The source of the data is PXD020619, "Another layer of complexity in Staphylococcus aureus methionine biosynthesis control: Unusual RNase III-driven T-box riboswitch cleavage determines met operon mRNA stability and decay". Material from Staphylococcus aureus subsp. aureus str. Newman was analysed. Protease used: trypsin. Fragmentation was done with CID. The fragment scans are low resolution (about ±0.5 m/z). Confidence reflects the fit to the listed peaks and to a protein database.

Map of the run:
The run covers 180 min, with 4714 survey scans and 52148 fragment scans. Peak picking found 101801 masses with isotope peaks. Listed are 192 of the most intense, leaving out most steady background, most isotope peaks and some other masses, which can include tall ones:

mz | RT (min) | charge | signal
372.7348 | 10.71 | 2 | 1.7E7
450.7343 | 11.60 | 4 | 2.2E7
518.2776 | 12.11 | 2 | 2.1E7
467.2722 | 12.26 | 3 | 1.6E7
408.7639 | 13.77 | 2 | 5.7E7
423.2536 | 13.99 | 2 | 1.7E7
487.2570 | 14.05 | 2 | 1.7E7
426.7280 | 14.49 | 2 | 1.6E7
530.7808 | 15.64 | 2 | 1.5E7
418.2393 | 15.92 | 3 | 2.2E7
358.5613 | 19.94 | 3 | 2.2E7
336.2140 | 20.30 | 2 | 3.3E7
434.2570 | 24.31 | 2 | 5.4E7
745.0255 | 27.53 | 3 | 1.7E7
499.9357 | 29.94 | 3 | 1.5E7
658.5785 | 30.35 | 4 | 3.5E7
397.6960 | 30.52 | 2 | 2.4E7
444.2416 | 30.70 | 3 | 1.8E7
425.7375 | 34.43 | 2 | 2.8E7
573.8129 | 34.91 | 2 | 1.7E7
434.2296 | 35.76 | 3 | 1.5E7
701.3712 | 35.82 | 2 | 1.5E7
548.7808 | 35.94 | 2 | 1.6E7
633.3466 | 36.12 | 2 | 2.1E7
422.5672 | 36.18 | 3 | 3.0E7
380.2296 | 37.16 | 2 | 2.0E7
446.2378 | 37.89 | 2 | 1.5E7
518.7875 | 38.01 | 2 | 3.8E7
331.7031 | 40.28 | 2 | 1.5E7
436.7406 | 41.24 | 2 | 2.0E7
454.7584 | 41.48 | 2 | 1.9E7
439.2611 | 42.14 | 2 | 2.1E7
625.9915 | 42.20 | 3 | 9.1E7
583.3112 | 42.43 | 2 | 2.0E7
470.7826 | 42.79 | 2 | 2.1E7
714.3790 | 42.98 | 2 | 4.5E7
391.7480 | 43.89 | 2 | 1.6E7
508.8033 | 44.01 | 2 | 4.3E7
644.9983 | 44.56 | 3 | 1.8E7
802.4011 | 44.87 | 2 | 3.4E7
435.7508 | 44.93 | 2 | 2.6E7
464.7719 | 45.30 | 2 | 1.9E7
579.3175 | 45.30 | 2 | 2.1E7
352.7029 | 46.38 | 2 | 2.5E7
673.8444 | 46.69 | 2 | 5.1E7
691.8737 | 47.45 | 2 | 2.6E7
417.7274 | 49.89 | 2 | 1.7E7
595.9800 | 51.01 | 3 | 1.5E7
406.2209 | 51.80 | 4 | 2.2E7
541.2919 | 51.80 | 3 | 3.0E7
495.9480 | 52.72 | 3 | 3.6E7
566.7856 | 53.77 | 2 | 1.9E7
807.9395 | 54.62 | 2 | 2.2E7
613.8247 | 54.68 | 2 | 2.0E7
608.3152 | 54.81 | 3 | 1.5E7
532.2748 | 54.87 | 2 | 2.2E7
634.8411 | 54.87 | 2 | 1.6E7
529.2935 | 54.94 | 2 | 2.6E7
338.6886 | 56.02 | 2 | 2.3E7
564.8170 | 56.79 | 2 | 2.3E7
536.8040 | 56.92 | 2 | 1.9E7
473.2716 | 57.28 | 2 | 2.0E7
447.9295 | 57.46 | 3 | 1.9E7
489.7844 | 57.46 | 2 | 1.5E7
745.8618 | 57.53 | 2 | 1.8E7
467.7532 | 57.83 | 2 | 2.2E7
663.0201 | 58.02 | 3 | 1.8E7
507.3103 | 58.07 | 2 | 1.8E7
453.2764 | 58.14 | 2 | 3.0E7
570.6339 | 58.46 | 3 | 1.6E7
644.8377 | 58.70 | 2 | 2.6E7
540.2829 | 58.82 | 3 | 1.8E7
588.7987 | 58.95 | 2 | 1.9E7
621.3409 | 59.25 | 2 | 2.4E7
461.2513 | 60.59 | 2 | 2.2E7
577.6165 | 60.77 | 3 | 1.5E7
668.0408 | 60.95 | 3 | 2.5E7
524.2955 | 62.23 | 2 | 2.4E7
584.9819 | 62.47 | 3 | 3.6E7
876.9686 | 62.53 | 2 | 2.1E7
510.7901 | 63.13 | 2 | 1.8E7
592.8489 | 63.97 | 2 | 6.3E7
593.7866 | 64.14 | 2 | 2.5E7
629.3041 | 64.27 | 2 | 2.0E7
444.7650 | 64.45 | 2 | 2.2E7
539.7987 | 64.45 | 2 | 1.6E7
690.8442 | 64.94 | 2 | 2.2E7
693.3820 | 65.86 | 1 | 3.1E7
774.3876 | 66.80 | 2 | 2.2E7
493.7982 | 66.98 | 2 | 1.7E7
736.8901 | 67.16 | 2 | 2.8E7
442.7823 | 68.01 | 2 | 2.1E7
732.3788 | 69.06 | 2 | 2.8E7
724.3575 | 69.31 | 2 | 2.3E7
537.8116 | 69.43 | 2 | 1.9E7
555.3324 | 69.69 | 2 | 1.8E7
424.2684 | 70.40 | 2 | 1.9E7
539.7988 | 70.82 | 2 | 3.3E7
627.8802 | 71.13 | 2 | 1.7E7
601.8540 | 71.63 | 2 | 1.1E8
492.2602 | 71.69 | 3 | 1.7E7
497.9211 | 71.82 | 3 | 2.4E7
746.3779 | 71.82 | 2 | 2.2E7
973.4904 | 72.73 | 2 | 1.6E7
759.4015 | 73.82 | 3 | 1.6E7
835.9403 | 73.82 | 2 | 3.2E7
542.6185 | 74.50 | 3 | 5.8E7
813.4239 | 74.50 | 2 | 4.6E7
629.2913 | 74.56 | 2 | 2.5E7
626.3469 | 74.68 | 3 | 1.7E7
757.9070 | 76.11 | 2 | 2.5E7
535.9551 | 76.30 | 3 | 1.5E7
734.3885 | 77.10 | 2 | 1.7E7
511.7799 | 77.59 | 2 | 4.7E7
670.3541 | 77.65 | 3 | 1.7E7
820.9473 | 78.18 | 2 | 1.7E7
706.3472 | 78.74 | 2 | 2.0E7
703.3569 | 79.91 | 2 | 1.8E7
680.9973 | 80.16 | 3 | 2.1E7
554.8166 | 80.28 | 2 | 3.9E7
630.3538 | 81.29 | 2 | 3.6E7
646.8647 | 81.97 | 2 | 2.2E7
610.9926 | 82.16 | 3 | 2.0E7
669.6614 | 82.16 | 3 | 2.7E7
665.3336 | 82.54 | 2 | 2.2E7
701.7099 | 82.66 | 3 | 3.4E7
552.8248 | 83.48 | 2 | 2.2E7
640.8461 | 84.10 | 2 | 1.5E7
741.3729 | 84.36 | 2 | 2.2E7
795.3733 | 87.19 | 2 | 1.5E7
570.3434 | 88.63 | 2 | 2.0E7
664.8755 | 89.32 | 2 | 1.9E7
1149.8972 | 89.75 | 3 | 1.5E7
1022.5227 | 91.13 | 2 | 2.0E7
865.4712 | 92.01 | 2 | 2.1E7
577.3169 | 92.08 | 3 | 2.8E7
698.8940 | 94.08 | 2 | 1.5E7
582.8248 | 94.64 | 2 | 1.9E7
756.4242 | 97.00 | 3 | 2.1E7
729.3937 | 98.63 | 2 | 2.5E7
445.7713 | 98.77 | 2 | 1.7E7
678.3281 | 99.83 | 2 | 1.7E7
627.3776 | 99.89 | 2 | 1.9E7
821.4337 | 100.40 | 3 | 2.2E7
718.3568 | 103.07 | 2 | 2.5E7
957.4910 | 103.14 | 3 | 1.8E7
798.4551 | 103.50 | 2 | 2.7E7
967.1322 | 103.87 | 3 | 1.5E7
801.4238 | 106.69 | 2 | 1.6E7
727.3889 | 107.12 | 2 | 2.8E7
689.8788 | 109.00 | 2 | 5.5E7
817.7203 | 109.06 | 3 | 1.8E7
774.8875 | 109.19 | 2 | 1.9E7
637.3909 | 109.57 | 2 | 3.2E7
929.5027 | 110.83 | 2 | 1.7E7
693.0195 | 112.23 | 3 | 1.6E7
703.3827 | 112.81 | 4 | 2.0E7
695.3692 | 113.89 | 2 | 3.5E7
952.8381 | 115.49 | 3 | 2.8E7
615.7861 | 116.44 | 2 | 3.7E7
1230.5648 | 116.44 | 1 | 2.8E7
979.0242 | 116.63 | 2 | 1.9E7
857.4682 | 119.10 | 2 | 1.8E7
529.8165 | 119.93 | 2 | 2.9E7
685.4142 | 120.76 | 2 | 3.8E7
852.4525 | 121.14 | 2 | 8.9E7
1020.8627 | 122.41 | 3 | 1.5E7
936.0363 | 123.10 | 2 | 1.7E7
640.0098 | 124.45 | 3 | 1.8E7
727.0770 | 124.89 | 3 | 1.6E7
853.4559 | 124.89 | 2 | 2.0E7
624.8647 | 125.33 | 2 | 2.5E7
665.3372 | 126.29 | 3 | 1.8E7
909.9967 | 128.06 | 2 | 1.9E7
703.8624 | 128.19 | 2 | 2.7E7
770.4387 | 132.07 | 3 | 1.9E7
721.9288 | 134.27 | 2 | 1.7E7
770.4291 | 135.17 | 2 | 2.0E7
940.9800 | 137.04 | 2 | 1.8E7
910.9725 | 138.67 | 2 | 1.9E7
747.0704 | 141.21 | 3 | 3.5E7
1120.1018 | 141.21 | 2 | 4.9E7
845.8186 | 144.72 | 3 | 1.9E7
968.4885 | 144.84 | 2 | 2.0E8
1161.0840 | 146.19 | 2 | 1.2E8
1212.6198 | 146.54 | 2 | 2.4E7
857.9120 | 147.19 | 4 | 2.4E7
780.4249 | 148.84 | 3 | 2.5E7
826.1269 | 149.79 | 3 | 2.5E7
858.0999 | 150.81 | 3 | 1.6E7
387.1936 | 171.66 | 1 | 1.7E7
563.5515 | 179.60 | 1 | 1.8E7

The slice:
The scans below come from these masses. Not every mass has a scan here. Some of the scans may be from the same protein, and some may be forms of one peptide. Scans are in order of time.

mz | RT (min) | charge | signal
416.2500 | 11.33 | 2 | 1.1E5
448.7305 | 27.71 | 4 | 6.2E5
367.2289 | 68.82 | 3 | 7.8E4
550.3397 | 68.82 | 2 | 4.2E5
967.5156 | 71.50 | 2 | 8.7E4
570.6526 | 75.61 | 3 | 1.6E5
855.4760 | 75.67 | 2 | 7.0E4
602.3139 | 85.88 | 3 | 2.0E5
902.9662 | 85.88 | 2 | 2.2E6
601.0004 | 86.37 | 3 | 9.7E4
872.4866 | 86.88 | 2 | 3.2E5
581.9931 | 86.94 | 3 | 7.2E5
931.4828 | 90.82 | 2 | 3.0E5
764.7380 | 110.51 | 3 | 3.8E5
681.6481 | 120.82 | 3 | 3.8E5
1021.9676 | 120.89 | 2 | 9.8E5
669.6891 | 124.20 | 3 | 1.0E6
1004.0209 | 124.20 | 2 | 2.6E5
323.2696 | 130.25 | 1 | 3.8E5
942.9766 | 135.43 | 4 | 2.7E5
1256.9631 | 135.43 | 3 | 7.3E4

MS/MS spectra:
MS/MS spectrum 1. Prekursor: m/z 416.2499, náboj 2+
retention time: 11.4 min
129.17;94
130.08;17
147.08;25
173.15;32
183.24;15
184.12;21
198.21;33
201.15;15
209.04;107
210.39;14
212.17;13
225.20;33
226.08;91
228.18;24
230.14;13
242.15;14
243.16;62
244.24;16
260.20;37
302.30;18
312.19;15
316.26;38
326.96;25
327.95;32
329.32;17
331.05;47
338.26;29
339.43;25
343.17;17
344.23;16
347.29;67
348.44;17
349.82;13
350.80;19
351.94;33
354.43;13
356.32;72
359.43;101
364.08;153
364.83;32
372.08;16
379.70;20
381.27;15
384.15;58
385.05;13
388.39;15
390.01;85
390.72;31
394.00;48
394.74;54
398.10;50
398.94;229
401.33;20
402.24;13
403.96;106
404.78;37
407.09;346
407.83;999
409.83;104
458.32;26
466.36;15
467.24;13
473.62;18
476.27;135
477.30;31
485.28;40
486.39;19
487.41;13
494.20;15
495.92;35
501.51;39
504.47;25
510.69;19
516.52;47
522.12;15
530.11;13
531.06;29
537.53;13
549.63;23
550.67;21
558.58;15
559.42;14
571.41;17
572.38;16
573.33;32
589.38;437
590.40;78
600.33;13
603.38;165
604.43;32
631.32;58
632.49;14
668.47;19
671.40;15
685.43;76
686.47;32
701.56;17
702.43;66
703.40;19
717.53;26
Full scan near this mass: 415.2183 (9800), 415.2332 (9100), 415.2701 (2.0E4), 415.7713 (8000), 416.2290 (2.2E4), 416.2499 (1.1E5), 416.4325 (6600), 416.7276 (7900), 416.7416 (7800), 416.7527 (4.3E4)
Peak assignments: y1 +K at 147.08, y2 +L at 260.20, y3 +S at 347.29, y4 +E at 476.27, y5 +I at 589.38, y6 +K at 717.53, y6++ at 359.43, b3 +NKI at 356.32, b4 +E at 485.28, b6 +SL at 685.43, y1-H2O at 129.17, y4-H2O at 458.32, b2-H2O at 225.20, b2-NH3 at 226.08, b3-H2O at 338.26, parent-H2O++ at 407.09, y4 isotope at 477.30, y5 isotope at 590.40, b6 isotope at 686.47
Candidates, best first:
* NKIESLK: 90%

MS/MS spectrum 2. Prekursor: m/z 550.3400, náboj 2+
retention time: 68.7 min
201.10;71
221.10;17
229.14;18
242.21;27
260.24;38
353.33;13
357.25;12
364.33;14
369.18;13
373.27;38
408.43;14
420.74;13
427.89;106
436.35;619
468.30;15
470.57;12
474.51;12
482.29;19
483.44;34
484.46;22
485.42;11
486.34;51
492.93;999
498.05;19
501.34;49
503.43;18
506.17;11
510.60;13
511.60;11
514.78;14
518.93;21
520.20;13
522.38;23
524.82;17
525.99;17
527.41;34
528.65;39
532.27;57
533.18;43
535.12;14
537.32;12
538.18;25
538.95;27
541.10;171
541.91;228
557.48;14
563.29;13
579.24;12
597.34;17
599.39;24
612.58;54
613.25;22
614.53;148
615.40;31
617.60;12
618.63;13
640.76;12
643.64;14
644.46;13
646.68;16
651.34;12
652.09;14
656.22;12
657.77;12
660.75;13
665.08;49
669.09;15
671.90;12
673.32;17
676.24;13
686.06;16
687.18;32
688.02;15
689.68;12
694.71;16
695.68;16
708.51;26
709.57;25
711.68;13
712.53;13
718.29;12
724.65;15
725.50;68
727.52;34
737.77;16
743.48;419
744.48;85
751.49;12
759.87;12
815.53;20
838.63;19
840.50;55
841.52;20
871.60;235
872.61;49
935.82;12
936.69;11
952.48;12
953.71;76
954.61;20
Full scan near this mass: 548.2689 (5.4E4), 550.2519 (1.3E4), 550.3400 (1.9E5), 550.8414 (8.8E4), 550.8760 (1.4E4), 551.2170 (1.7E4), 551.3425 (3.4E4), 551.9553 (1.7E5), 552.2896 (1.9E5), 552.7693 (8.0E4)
Peak assignments: y2 +IK at 260.24, y3 +L at 373.27, y4 +Q at 501.34, y5 +L at 614.53, y6 +E at 743.48, y7 +K at 871.60, y7++ at 436.35, y8++ +I at 492.93, b4 at 486.34, b5 +L at 599.39, b6 +Q at 727.52, b7 +L at 840.50, b8 +I at 953.71, y2-H2O at 242.21, y6-H2O at 725.50, a2 at 201.10, parent-H2O++ at 541.10, y5 isotope at 615.40, y6 isotope at 744.48, b7 isotope at 841.52, y7 isotope at 872.61, b8 isotope at 954.61
Candidates, best first:
* DIKELQLIK: 99%

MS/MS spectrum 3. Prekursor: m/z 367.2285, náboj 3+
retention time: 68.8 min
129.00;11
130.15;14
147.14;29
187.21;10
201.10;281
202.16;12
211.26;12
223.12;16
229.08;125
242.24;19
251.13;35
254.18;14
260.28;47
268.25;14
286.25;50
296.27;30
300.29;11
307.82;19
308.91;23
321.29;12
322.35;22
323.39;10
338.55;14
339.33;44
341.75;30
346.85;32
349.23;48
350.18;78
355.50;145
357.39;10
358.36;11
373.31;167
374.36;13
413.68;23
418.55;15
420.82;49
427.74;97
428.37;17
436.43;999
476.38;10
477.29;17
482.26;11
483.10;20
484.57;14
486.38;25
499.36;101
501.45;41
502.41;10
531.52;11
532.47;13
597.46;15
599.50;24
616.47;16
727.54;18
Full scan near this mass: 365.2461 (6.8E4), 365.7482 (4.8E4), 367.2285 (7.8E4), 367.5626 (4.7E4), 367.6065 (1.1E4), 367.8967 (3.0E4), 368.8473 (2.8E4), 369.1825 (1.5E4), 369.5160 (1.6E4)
The same neutral mass as scan 2, at another charge and at about the same time. Shared peaks include scan 2's b4, b5, y2, y3, y4 and y7++.
Peak assignments: y1 +K at 147.14, y2 +I at 260.28, y3 +L at 373.31, y4 +Q at 501.45, y4++ at 251.13, y7++ +KEL at 436.43, b2 +DI at 229.08, b4 +KE at 486.38, b5 +L at 599.50, b7++ +QL at 420.82, b3-H2O at 339.33, b6-H2O++ at 355.50, a2 at 201.10, y7-H2O++ or y7-NH3++ at 427.74, y3 isotope at 374.36, y4 isotope at 502.41
Candidates, best first:
* DIKELQLIK: 99%

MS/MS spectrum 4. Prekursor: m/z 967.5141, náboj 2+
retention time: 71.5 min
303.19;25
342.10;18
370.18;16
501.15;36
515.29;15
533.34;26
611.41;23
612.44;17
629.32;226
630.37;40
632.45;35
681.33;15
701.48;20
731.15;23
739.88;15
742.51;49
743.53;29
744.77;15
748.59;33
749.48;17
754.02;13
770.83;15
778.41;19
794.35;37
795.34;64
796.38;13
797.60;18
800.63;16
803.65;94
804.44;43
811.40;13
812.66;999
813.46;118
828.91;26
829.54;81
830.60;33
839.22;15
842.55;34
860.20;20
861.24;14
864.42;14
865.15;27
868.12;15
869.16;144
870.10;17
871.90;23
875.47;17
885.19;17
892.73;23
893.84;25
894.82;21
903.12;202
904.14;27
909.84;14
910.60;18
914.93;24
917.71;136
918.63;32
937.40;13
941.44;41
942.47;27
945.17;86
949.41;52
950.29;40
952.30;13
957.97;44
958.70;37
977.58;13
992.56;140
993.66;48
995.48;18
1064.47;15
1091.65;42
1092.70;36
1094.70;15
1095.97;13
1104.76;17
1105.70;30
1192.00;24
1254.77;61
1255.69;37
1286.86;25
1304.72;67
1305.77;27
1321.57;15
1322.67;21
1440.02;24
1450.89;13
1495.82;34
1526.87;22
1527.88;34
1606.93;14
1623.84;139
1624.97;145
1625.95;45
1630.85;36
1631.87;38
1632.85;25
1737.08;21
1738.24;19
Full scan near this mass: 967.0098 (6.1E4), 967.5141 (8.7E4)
Peak assignments: y2 +RK at 303.19, y5 +PND at 629.32, y6 +L at 742.51, y7 +S at 829.54, y8 +Y at 992.56, y9 +V at 1091.65, y10 +Y at 1254.77, y13 +SGQ at 1526.87, y14 +P at 1623.84, y14++ at 812.66, y15 +I at 1737.08, y15++ at 869.16, y16++ +P at 917.71, b8 at 842.55, b9 +V at 941.44, b12 +YSL at 1304.72, b15 +PND at 1630.85, y5-H2O at 611.41, y14-H2O++ at 803.65, b6-H2O at 533.34, b12-H2O at 1286.86, y5 isotope at 630.37, y6 isotope at 743.53, y7 isotope at 830.60, b9 isotope at 942.47, y8 isotope at 993.66, y9 isotope at 1092.70, y10 isotope at 1255.69, b12 isotope at 1305.77, y14 isotope at 1624.97, b15 isotope at 1631.87, y15 isotope at 1738.24
Candidates, best first:
* VPIPSGQYVYSLPNDRK picked at isotope +1: 99%

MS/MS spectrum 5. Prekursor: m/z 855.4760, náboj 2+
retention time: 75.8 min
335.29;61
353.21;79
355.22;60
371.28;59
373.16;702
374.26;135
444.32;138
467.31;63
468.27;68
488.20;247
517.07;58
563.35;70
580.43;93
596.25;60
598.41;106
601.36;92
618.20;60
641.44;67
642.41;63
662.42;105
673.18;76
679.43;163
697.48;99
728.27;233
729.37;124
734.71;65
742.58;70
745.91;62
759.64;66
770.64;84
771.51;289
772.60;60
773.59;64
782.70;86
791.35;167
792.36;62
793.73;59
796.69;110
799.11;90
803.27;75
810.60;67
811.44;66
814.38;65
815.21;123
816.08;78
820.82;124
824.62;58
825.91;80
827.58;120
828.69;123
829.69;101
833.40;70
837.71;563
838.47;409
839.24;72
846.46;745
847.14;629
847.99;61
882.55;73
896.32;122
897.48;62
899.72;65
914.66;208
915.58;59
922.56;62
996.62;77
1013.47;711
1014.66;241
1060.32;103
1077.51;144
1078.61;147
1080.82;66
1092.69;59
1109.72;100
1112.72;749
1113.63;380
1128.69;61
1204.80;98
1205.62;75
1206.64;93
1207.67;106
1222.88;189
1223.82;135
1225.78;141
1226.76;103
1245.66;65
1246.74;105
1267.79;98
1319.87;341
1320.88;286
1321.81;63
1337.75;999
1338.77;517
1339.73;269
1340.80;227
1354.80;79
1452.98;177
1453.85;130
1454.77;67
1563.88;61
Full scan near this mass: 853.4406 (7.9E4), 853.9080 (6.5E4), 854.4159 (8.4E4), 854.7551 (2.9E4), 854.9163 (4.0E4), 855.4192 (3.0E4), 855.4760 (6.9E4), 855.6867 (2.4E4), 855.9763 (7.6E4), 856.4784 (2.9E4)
Peak assignments: y3 +PEK at 373.16, y4 +D at 488.20, y5 +L at 601.36, y7 +GL at 771.51, y9 +NQ at 1013.47, y10 +V at 1112.72, y11 +I at 1225.78, y13 +LN at 1452.98, b3 +EKL at 371.28, b5 +NI at 598.41, b6 +V at 697.48, b10 at 1109.72, b11 +L at 1222.88, b12 +D at 1337.75, y3-H2O at 355.22, y8-NH3 at 882.55, y11-H2O at 1207.67, b3-H2O at 353.21, b4-H2O at 467.31, b4-NH3 at 468.27, b5-H2O at 580.43, b6-H2O at 679.43, b8-NH3 at 922.56, b10-NH3 at 1092.69, b11-H2O at 1204.80, b12-H2O at 1319.87, parent-H2O++ at 846.46, y3 isotope at 374.26, y7 isotope at 772.60, y9 isotope at 1014.66, y10 isotope at 1113.63, b11 isotope at 1223.82, y11 isotope at 1226.76, b12-H2O isotope at 1320.88, b12 isotope at 1338.77, y13 isotope at 1453.85
Candidates, best first:
* EKLNIVNQGLLDPEK: 99%

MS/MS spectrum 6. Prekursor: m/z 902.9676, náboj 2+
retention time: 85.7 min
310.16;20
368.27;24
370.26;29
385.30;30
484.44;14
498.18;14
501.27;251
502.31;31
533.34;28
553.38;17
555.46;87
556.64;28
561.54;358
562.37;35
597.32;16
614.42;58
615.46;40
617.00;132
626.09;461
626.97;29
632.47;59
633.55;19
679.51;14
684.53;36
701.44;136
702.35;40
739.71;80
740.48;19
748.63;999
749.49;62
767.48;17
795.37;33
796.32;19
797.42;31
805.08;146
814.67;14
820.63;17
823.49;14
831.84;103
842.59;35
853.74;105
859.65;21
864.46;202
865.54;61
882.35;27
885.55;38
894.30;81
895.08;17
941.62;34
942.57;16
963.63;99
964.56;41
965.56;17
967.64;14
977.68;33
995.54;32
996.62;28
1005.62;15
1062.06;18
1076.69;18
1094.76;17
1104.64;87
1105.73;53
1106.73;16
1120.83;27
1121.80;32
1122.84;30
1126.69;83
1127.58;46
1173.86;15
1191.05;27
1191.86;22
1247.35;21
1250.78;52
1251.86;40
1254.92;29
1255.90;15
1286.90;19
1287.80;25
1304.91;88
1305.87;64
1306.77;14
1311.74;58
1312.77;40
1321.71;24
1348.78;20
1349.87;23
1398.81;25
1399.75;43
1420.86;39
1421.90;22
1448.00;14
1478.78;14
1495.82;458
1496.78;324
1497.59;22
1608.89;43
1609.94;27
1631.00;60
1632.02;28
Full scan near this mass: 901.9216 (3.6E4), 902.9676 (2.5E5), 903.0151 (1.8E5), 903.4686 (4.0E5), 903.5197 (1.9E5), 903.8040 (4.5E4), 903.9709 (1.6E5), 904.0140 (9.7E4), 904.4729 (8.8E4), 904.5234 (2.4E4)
Peak assignments: y4 at 501.27, y5 +L at 614.42, y6 +S at 701.44, y7 +Y at 864.46, y8 +V at 963.63, y9 +Y at 1126.69, y11 +GQ at 1311.74, y12 +S at 1398.81, y13 +P at 1495.82, y13++ at 748.63, y14 +I at 1608.89, y14++ at 805.08, y15++ +P at 853.74, b7 at 679.51, b8 +Y at 842.59, b9 +V at 941.62, b10 +Y at 1104.64, b12 +SL at 1304.91, b15 +PND at 1631.00, b6-H2O at 533.34, b12-NH3 at 1287.80, parent-H2O++ at 894.30, y4 isotope at 502.31, y6 isotope at 702.35, y7 isotope at 865.54, b9 isotope at 942.57, y8 isotope at 964.56, b10 isotope at 1105.73, y9 isotope at 1127.58, b12 isotope at 1305.87, y11 isotope at 1312.77, y13 isotope at 1496.78, y14 isotope at 1609.94, b15 isotope at 1632.02
Candidates, best first:
* VPIPSGQYVYSLPNDR: 99%

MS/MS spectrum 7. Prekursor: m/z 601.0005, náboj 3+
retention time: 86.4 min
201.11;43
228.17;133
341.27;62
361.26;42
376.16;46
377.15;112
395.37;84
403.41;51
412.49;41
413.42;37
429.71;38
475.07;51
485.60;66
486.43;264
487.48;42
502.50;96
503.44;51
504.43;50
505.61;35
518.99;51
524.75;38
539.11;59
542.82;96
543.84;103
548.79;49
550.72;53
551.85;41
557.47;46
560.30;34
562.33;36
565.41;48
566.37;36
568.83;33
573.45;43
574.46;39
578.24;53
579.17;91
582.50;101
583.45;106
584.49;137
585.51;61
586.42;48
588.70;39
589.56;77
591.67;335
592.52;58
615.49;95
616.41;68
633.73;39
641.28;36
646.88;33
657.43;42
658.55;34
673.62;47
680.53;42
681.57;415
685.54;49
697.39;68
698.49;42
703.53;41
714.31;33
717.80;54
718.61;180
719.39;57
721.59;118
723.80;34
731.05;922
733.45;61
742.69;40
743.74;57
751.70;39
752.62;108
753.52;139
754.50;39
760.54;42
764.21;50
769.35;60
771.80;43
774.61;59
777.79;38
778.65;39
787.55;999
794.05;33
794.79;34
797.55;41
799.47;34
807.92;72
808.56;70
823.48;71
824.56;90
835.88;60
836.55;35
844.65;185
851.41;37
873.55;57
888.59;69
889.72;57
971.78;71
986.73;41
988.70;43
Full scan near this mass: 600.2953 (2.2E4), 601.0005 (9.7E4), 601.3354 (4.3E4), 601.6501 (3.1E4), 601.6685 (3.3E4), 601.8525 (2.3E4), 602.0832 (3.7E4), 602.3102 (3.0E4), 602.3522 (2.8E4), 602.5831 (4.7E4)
Peak assignments: no assignments
Candidates, best first: unknown

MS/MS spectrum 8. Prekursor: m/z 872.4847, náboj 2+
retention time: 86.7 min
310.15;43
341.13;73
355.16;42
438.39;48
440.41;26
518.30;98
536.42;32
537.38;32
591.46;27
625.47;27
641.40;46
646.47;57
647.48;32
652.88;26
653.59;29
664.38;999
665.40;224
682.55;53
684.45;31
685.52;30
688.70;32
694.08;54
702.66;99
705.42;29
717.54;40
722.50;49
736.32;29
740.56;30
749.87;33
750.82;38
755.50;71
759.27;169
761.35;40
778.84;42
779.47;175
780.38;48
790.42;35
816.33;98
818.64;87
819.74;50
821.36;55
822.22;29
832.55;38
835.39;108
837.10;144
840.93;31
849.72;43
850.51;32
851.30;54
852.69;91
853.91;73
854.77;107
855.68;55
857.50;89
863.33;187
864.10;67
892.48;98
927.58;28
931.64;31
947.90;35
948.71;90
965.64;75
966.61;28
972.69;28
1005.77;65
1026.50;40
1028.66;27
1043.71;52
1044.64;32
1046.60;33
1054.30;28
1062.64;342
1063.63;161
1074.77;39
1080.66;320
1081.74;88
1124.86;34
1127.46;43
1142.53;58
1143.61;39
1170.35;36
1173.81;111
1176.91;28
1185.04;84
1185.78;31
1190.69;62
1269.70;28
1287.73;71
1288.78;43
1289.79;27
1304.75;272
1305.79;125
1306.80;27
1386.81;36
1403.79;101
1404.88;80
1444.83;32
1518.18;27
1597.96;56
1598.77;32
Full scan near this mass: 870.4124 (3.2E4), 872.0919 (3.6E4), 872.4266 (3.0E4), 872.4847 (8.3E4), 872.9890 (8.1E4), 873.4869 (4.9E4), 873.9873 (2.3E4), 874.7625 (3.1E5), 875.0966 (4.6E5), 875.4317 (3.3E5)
Peak assignments: y2 +YK at 310.15, y3 +K at 438.39, y5 +PE at 664.38, y6 +D at 779.47, y7 +L at 892.48, y9 +GL at 1062.64, y10 +Q at 1190.69, y11 +N at 1304.75, y11++ at 652.88, y12 +V at 1403.79, y12++ at 702.66, y13++ +I at 759.27, y14++ +N at 816.33, b4 at 440.41, b6 +NQ at 682.55, b8 +GL at 852.69, b9 +L at 965.64, b10 +D at 1080.66, b12 +PE at 1306.80, b14 +KY at 1597.96, y5-H2O at 646.47, y11-NH3 at 1287.73, y12-NH3 at 1386.81, b5-H2O at 536.42, b7-NH3 at 722.50, b9-NH3 at 948.71, parent-H2O++ at 863.33, y6 isotope at 780.38, b9 isotope at 966.61, b10 isotope at 1081.74, y11 isotope at 1305.79, y12 isotope at 1404.88, b14 isotope at 1598.77
Candidates, best first:
* LNIVNQGLLDPEKYK: 99%

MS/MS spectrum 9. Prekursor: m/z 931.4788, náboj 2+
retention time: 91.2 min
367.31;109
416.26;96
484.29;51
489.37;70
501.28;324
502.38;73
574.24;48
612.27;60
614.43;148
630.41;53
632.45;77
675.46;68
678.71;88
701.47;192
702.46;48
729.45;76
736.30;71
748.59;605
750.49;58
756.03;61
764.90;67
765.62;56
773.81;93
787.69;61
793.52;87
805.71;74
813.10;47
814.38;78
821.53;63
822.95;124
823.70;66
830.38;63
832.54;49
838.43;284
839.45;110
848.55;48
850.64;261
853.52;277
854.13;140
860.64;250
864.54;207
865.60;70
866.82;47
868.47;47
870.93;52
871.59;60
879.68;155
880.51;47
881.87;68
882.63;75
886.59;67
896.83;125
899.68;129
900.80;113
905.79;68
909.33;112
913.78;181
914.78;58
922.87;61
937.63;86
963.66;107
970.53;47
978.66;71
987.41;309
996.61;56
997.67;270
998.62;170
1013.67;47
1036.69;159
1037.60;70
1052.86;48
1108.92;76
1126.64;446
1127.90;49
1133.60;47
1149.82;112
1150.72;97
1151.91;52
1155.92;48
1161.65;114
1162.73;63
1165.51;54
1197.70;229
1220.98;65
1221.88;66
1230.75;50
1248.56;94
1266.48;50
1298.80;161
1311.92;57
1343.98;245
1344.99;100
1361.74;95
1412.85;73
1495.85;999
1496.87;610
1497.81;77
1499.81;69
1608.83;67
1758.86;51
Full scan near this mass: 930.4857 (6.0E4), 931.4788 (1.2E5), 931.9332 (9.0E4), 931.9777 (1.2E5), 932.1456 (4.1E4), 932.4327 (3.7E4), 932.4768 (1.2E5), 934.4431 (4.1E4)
Against scan 6, the neutral mass is about 57.02 Da heavier. The peaks in common include that scan's y6, y7, y8, y9, y13, y13++, y14 and y15++. Shifted by that mass: scan 6's b8 to 899.68, b10 to 1161.65, b12 to 1361.74.
Peak assignments: y4 at 501.28, y5 +L at 614.43, y6 +S at 701.47, y7 +Y at 864.54, y8 +V at 963.66, y9 +Y at 1126.64, y13 at 1495.85, y13++ at 748.59, y14 +I at 1608.83, y15++ +P at 853.52, b3 +[Carbamidomethyl]-VPI at 367.31, b8 at 899.68, b10 +VY at 1161.65, b12 +SL at 1361.74, y4-NH3 at 484.29, b8-NH3 at 882.63, b11-H2O at 1230.75, a8 at 871.59, y4 isotope at 502.38, y6 isotope at 702.46, y7 isotope at 865.60, b10 isotope at 1162.73, y13 isotope at 1496.87
Candidates, best first:
* [Carbamidomethyl]-VPIPSGQYVYSLPNDR: 85%

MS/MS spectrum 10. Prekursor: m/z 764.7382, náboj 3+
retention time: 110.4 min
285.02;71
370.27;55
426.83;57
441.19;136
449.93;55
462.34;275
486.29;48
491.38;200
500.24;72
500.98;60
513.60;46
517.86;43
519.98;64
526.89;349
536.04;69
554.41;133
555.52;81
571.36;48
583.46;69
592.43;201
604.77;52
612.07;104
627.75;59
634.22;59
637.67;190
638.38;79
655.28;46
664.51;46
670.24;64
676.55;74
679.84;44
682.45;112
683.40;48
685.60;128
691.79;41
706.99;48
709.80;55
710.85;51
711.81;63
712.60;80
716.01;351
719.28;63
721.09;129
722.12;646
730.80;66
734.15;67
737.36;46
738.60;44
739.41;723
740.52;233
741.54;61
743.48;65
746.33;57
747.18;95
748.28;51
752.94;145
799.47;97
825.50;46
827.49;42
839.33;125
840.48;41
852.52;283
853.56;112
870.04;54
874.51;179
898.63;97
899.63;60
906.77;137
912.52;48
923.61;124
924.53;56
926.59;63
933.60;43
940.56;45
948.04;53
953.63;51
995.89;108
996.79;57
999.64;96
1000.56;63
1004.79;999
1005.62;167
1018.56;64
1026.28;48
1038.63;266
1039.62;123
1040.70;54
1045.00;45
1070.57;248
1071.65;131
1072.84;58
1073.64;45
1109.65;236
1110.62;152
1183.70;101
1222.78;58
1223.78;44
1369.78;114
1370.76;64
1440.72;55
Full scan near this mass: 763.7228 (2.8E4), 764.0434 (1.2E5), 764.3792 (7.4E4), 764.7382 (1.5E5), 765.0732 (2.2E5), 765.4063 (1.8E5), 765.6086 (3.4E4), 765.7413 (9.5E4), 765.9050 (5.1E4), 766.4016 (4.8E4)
Peak assignments: y3 +RHE at 441.19, y4 +L at 554.41, y5 +Q at 682.45, y6 +G at 739.41, y7 +L at 852.52, y8 +A at 923.61, y8++ at 462.34, y9 +D at 1038.63, y10 +A at 1109.65, y11 +I at 1222.78, y11++ at 612.07, y20+++ at 722.12, b4 at 486.29, b7 +PSE at 799.47, b8 +V at 898.63, b9 +T at 999.64, b10 +A at 1070.57, b11 +I at 1183.70, b11++ at 592.43, b13 +AD at 1369.78, b13++ at 685.60, b14 +A at 1440.72, b14++ at 721.09, b17++ +LGQ at 870.04, b18++ +L at 926.59, b19++ +R at 1004.79, b20+++ +H at 716.01, b10-H2O++ at 526.89, y5 isotope at 683.40, y6 isotope at 740.52, y7 isotope at 853.56, b8 isotope at 899.63, y8 isotope at 924.53, b9 isotope at 1000.56, y9 isotope at 1039.62, b10 isotope at 1071.65, y10 isotope at 1110.62, y11 isotope at 1223.78, b13 isotope at 1370.76
Candidates, best first:
* ERLSPSEVTAIADALGQLRHE: 99%

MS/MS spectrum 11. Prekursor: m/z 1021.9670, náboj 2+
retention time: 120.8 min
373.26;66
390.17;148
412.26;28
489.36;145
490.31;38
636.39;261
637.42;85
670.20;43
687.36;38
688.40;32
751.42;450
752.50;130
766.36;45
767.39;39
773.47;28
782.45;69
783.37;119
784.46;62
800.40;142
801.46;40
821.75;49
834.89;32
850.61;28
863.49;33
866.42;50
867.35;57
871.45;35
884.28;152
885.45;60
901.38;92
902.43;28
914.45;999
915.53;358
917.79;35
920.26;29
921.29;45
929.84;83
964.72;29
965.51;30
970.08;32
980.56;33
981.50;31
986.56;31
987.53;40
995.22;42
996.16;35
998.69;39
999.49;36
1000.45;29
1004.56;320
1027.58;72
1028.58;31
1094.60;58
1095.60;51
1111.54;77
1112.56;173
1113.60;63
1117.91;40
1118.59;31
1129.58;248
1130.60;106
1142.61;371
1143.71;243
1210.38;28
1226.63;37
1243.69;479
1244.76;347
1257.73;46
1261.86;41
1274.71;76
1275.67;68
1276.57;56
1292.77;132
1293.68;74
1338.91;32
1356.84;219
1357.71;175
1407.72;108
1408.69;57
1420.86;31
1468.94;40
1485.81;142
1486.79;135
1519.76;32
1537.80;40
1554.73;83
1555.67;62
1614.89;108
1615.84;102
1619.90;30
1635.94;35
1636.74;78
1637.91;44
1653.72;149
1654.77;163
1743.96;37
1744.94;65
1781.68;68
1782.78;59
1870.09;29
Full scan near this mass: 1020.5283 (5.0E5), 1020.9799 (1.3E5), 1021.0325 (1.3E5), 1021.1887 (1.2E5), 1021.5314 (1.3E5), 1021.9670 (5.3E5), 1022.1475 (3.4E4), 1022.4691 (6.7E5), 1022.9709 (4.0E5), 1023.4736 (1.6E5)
Peak assignments: y3 +QSR at 390.17, y4 +V at 489.36, y5 +F at 636.39, y6 +D at 751.42, y7 +Y at 914.45, y8 +I at 1027.58, y9 +D at 1142.61, y10 +T at 1243.69, y11 +L at 1356.84, y12 +E at 1485.81, y13 +E at 1614.89, y14 +E at 1743.96, y15++ +N at 929.84, b6 at 687.36, b7 +L at 800.40, b8 +T at 901.38, b10 +DI at 1129.58, b11 +Y at 1292.77, b12 +D at 1407.72, b13 +F at 1554.73, b14 +V at 1653.72, y3-NH3 at 373.26, y10-NH3 at 1226.63, b4-NH3 at 412.26, b6-NH3 at 670.20, b7-H2O at 782.45, b7-NH3 at 783.37, b10-H2O at 1111.54, b10-NH3 at 1112.56, b11-H2O at 1274.71, b13-NH3 at 1537.80, b14-NH3 at 1636.74, y4 isotope at 490.31, y5 isotope at 637.42, y6 isotope at 752.50, b7-NH3 isotope at 784.46, b7 isotope at 801.46, b8 isotope at 902.43, y7 isotope at 915.53, y8 isotope at 1028.58, b10-NH3 isotope at 1113.60, b10 isotope at 1130.60, y9 isotope at 1143.71, y10 isotope at 1244.76, b11 isotope at 1293.68, y11 isotope at 1357.71, b12 isotope at 1408.69, y12 isotope at 1486.79, b13 isotope at 1555.67, y13 isotope at 1615.84, b14-NH3 isotope at 1637.91, b14 isotope at 1654.77
Candidates, best first:
* NANEEELTDIYDFVQSR: 99%

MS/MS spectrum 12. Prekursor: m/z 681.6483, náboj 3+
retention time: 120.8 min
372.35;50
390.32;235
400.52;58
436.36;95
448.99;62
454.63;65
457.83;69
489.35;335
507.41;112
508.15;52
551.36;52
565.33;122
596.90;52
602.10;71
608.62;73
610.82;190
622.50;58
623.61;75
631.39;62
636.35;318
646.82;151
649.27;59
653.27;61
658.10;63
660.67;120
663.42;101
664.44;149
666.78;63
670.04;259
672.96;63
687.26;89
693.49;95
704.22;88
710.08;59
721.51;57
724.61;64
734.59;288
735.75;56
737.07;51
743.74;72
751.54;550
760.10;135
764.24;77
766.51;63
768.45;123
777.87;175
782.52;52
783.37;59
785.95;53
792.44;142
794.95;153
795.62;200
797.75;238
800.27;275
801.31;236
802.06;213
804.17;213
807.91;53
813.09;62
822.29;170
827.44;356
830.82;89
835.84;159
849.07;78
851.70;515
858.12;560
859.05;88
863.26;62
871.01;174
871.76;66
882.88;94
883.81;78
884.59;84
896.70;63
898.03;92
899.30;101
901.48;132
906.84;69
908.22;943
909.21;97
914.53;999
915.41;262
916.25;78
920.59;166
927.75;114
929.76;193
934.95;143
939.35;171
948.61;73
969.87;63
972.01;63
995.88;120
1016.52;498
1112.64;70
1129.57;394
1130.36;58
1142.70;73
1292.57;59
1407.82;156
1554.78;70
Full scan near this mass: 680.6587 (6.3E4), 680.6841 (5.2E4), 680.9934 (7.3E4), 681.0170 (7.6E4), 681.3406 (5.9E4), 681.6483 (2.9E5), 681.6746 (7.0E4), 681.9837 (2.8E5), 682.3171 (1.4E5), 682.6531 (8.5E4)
The same neutral mass as scan 11, at another charge and at about the same time. The peaks in common include scan 11's b13, y3, y4, y5, y6, y7, y9 and y15++.
Peak assignments: y3 +QSR at 390.32, y4 +V at 489.35, y5 +F at 636.35, y6 +D at 751.54, y7 +Y at 914.53, y7++ at 457.83, y9 +DI at 1142.70, y10++ +T at 622.50, y13++ +EEL at 807.91, y15++ +NE at 929.76, b6 at 687.26, b8 +LT at 901.48, b9 +D at 1016.52, b10 +I at 1129.57, b10++ at 565.33, b11 +Y at 1292.57, b11++ at 646.82, b13 +DF at 1554.78, b13++ at 777.87, b14++ +V at 827.44, b16++ +QS at 934.95, y3-H2O at 372.35, y11-H2O++ at 670.04, y12-H2O++ at 734.59, y15-H2O++ at 920.59, b7-NH3 at 783.37, y7 isotope at 915.41
Candidates, best first:
* NANEEELTDIYDFVQSR: 99%

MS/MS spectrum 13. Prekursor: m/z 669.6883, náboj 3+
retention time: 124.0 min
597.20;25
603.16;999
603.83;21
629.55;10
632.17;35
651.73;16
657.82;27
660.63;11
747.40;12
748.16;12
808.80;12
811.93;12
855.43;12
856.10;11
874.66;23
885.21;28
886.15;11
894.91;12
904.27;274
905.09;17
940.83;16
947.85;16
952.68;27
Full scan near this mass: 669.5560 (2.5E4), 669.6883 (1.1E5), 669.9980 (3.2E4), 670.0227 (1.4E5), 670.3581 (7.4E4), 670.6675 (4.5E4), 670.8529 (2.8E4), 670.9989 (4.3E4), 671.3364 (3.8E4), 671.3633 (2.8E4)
Peak assignments: y17++ at 904.27, y17+++ at 603.16, y18+++ +S at 632.17
Candidates, best first:
* LSPSEVTAIADALGQLRHE: 90%

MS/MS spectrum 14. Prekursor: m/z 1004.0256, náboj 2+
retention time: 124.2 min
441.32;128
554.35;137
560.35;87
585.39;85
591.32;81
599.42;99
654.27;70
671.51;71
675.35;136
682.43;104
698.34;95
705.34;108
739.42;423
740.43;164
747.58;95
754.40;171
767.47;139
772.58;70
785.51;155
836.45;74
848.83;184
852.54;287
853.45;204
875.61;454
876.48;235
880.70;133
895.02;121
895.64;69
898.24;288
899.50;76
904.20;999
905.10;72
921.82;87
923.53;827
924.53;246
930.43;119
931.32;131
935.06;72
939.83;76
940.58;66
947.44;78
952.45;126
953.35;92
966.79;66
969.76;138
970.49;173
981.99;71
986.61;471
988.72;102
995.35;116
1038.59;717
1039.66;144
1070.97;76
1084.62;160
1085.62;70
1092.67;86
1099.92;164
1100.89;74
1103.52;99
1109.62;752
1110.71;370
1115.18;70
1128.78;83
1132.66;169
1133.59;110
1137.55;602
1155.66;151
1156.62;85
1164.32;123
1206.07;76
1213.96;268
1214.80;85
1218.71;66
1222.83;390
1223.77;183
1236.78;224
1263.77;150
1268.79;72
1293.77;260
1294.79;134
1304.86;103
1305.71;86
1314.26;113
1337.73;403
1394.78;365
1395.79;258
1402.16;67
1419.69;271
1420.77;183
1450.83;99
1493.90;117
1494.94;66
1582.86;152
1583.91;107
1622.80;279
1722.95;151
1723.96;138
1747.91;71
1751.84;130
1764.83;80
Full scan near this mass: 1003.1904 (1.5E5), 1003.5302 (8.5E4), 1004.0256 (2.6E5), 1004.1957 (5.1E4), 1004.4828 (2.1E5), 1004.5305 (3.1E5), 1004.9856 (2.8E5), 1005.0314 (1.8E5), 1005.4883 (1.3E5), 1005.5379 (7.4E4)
Relative to scan 10, the neutral mass is about 285.16 Da lighter. Recurring here: that scan's y4, y5, y6, y7, y8, y9, y10 and y11. Shifted by that mass: that scan's b10 to 785.51 (b8 here), b13 to 1084.62 (b11 here), b14 to 1155.66 (b12 here).
Peak assignments: y3 +RHE at 441.32, y4 +L at 554.35, y5 +Q at 682.43, y6 +G at 739.42, y7 +L at 852.54, y8 +A at 923.53, y9 +D at 1038.59, y10 +A at 1109.62, y11 +I at 1222.83, y12 +A at 1293.77, y13 +T at 1394.78, y14 +V at 1493.90, y14++ at 747.58, y15 +E at 1622.80, y17++ +PS at 904.20, y18++ +S at 947.44, b8 at 785.51, b11 +IAD at 1084.62, b12 +A at 1155.66, b13 +L at 1268.79, b17 at 1722.95, b8-H2O at 767.47, b12-H2O at 1137.55, a6 at 585.39, parent-H2O++ at 995.35, y6 isotope at 740.43, y8 isotope at 924.53, y9 isotope at 1039.66, b11 isotope at 1085.62, y10 isotope at 1110.71, b12 isotope at 1156.62, y11 isotope at 1223.77, y12 isotope at 1294.79, y13 isotope at 1395.79, y14 isotope at 1494.94, b17 isotope at 1723.96
Candidates, best first:
* LSPSEVTAIADALGQLRHE: 99%

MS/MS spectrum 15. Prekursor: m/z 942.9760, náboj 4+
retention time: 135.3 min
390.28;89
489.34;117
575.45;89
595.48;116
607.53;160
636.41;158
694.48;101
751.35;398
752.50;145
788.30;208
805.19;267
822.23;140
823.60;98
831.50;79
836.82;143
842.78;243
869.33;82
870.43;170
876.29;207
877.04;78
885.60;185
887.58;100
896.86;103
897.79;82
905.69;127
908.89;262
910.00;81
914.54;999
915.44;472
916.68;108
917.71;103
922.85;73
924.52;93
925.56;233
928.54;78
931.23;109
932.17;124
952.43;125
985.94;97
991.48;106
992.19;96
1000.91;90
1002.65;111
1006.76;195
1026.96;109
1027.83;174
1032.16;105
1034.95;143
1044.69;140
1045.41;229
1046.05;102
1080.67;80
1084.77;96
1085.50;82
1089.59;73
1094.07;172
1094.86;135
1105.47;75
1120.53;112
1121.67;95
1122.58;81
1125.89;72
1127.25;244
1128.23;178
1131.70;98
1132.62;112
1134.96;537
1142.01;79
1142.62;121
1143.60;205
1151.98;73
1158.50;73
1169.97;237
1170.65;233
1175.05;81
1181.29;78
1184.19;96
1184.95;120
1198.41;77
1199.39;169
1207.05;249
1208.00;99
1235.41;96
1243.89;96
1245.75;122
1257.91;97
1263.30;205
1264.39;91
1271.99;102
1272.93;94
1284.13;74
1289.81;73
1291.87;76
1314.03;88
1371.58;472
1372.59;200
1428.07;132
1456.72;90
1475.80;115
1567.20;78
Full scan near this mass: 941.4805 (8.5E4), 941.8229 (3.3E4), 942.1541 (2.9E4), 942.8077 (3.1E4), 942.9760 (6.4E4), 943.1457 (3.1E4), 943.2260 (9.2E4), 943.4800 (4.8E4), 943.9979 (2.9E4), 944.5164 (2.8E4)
Peak assignments: y3 +QSR at 390.28, y4 +V at 489.34, y5 +F at 636.41, y6 +D at 751.35, y7 +Y at 914.54, y9 +DI at 1142.62, y30+++ at 1181.29, b10 at 1080.67, b20++ at 1142.01, b21++ +E at 1207.05, b22++ +L at 1263.30, b23++ +T at 1314.03, b24++ +D at 1371.58, b25++ +I at 1428.07, b27++ +YD at 1567.20, y19-H2O++ at 1158.50, b12-NH3 at 1289.81, y6 isotope at 752.50, y7 isotope at 915.44
Candidates, best first:
* LNIVNQGLLDPEKYKNANEEELTDIYDFVQSR picked at isotope +1: 55%
* LNIVNQGLLDPEKYKN[Deamidated]ANEEELTDIYDFVQSR: 15%
* LNIVNQGLLDPEKYKNAN[Deamidated]EEELTDIYDFVQSR: 10%
Either deamidation, or the instrument picked a heavier isotope.

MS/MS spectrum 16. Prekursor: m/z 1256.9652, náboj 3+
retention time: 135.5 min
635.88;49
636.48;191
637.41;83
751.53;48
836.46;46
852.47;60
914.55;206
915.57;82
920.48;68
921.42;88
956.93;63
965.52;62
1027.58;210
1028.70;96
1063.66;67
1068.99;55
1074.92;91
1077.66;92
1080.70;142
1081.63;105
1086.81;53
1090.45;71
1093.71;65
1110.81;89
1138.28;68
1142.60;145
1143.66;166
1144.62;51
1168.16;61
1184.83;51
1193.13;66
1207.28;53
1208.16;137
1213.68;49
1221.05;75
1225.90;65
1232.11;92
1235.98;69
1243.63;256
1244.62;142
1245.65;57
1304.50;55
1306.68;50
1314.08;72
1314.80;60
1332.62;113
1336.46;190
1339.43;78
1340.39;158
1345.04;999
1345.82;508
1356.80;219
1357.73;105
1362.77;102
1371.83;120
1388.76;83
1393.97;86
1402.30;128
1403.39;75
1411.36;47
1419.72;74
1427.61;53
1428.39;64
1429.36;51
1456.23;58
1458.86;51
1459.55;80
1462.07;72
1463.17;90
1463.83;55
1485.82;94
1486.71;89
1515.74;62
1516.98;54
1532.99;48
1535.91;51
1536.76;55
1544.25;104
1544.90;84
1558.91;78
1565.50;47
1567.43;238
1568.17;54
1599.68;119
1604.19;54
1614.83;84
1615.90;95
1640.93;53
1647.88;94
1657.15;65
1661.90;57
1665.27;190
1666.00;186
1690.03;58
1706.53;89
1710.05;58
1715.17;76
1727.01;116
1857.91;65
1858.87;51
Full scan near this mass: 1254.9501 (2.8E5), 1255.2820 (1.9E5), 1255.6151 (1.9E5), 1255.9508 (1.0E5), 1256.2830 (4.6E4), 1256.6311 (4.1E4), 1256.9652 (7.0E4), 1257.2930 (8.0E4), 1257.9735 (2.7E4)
Relative to scan 12, the neutral mass is about 1725.95 Da heavier. Recurring here: scan 12's y5, y6, y7 and y9. Shifted by that mass, divided by the ion's charge: that scan's b10++ to 1428.39 (b25++ here), b13++ to 1640.93 (b28++ here).
Peak assignments: y5 at 636.48, y6 +D at 751.53, y7 +Y at 914.55, y8 +I at 1027.58, y9 +D at 1142.60, y10 +T at 1243.63, y11 +L at 1356.80, y12 +E at 1485.82, y13 +E at 1614.83, y18++ at 1086.81, y19++ +Y at 1168.16, y20++ +K at 1232.11, y22++ +PE at 1345.04, y25++ +LLD at 1515.74, y26++ +G at 1544.25, y28++ +NQ at 1665.27, y28+++ at 1110.81, y29+++ +V at 1143.66, b10 at 1080.70, b21++ at 1207.28, b24++ +LTD at 1371.83, b25++ +I at 1428.39, b27++ +YD at 1567.43, b28++ +F at 1640.93, y23-H2O++ at 1393.97, b10-NH3 at 1063.66, b24-H2O++ at 1362.77, y5 isotope at 637.41, y7 isotope at 915.57, y8 isotope at 1028.70, b10 isotope at 1081.63, y10 isotope at 1244.62, y11 isotope at 1357.73, y12 isotope at 1486.71, y13 isotope at 1615.90
Candidates, best first:
* LNIVNQGLLDPEKYKNAN[Deamidated]EEELTDIYDFVQSR: 50%
* LNIVNQGLLDPEKYKN[Deamidated]ANEEELTDIYDFVQSR: 35%
The fragments leave the site open.

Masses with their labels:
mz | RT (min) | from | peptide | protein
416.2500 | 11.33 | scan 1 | NKIESLK | -
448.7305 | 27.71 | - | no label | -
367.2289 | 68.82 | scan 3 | DIKELQLIK | argR
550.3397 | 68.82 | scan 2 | DIKELQLIK | argR
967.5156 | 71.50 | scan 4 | VPIPSGQYVYSLPNDRK picked at isotope +1 | argR
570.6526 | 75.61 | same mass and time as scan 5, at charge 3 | EKLNIVNQGLLDPEK | SAV1880
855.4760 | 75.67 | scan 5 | EKLNIVNQGLLDPEK | SAV1880
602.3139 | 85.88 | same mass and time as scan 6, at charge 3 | VPIPSGQYVYSLPNDR | argR
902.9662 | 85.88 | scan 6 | VPIPSGQYVYSLPNDR | argR
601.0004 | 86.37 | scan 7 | no label | -
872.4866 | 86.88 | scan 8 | LNIVNQGLLDPEKYK | SAV1880
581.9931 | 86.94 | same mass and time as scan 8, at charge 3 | LNIVNQGLLDPEKYK | SAV1880
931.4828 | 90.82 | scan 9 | [Carbamidomethyl]-VPIPSGQYVYSLPNDR | argR
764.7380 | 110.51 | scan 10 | ERLSPSEVTAIADALGQLRHE | a variant or close relative of SAV1880
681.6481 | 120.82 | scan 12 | NANEEELTDIYDFVQSR | SAV1880
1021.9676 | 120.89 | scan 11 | NANEEELTDIYDFVQSR | SAV1880
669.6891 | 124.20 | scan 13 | LSPSEVTAIADALGQLRHE | a variant or close relative of SAV1880
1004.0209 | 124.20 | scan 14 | LSPSEVTAIADALGQLRHE | a variant or close relative of SAV1880
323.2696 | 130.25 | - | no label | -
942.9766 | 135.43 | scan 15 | LNIVNQGLLDPEKYKNANEEELTDIYDFVQSR picked at isotope +1 (uncertain) | SAV1880, if the peptide is right
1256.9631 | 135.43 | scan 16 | LNIVNQGLLDPEKYKNAN[Deamidated]EEELTDIYDFVQSR (site uncertain) | SAV1880

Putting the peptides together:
- Scans 2, 3, 4, 6 and 9: 3 peptides of Arginine repressor (argR, A6QH66). These scans cover residues 45-70 of its 150 residues.
- Scans 5, 8, 10, 11, 12, 13, 14 and 16: 6 peptides of UPF0435 protein SAV1880 (SAV1880, Q99T01) or of its close relatives. Scan 15 may belong here too.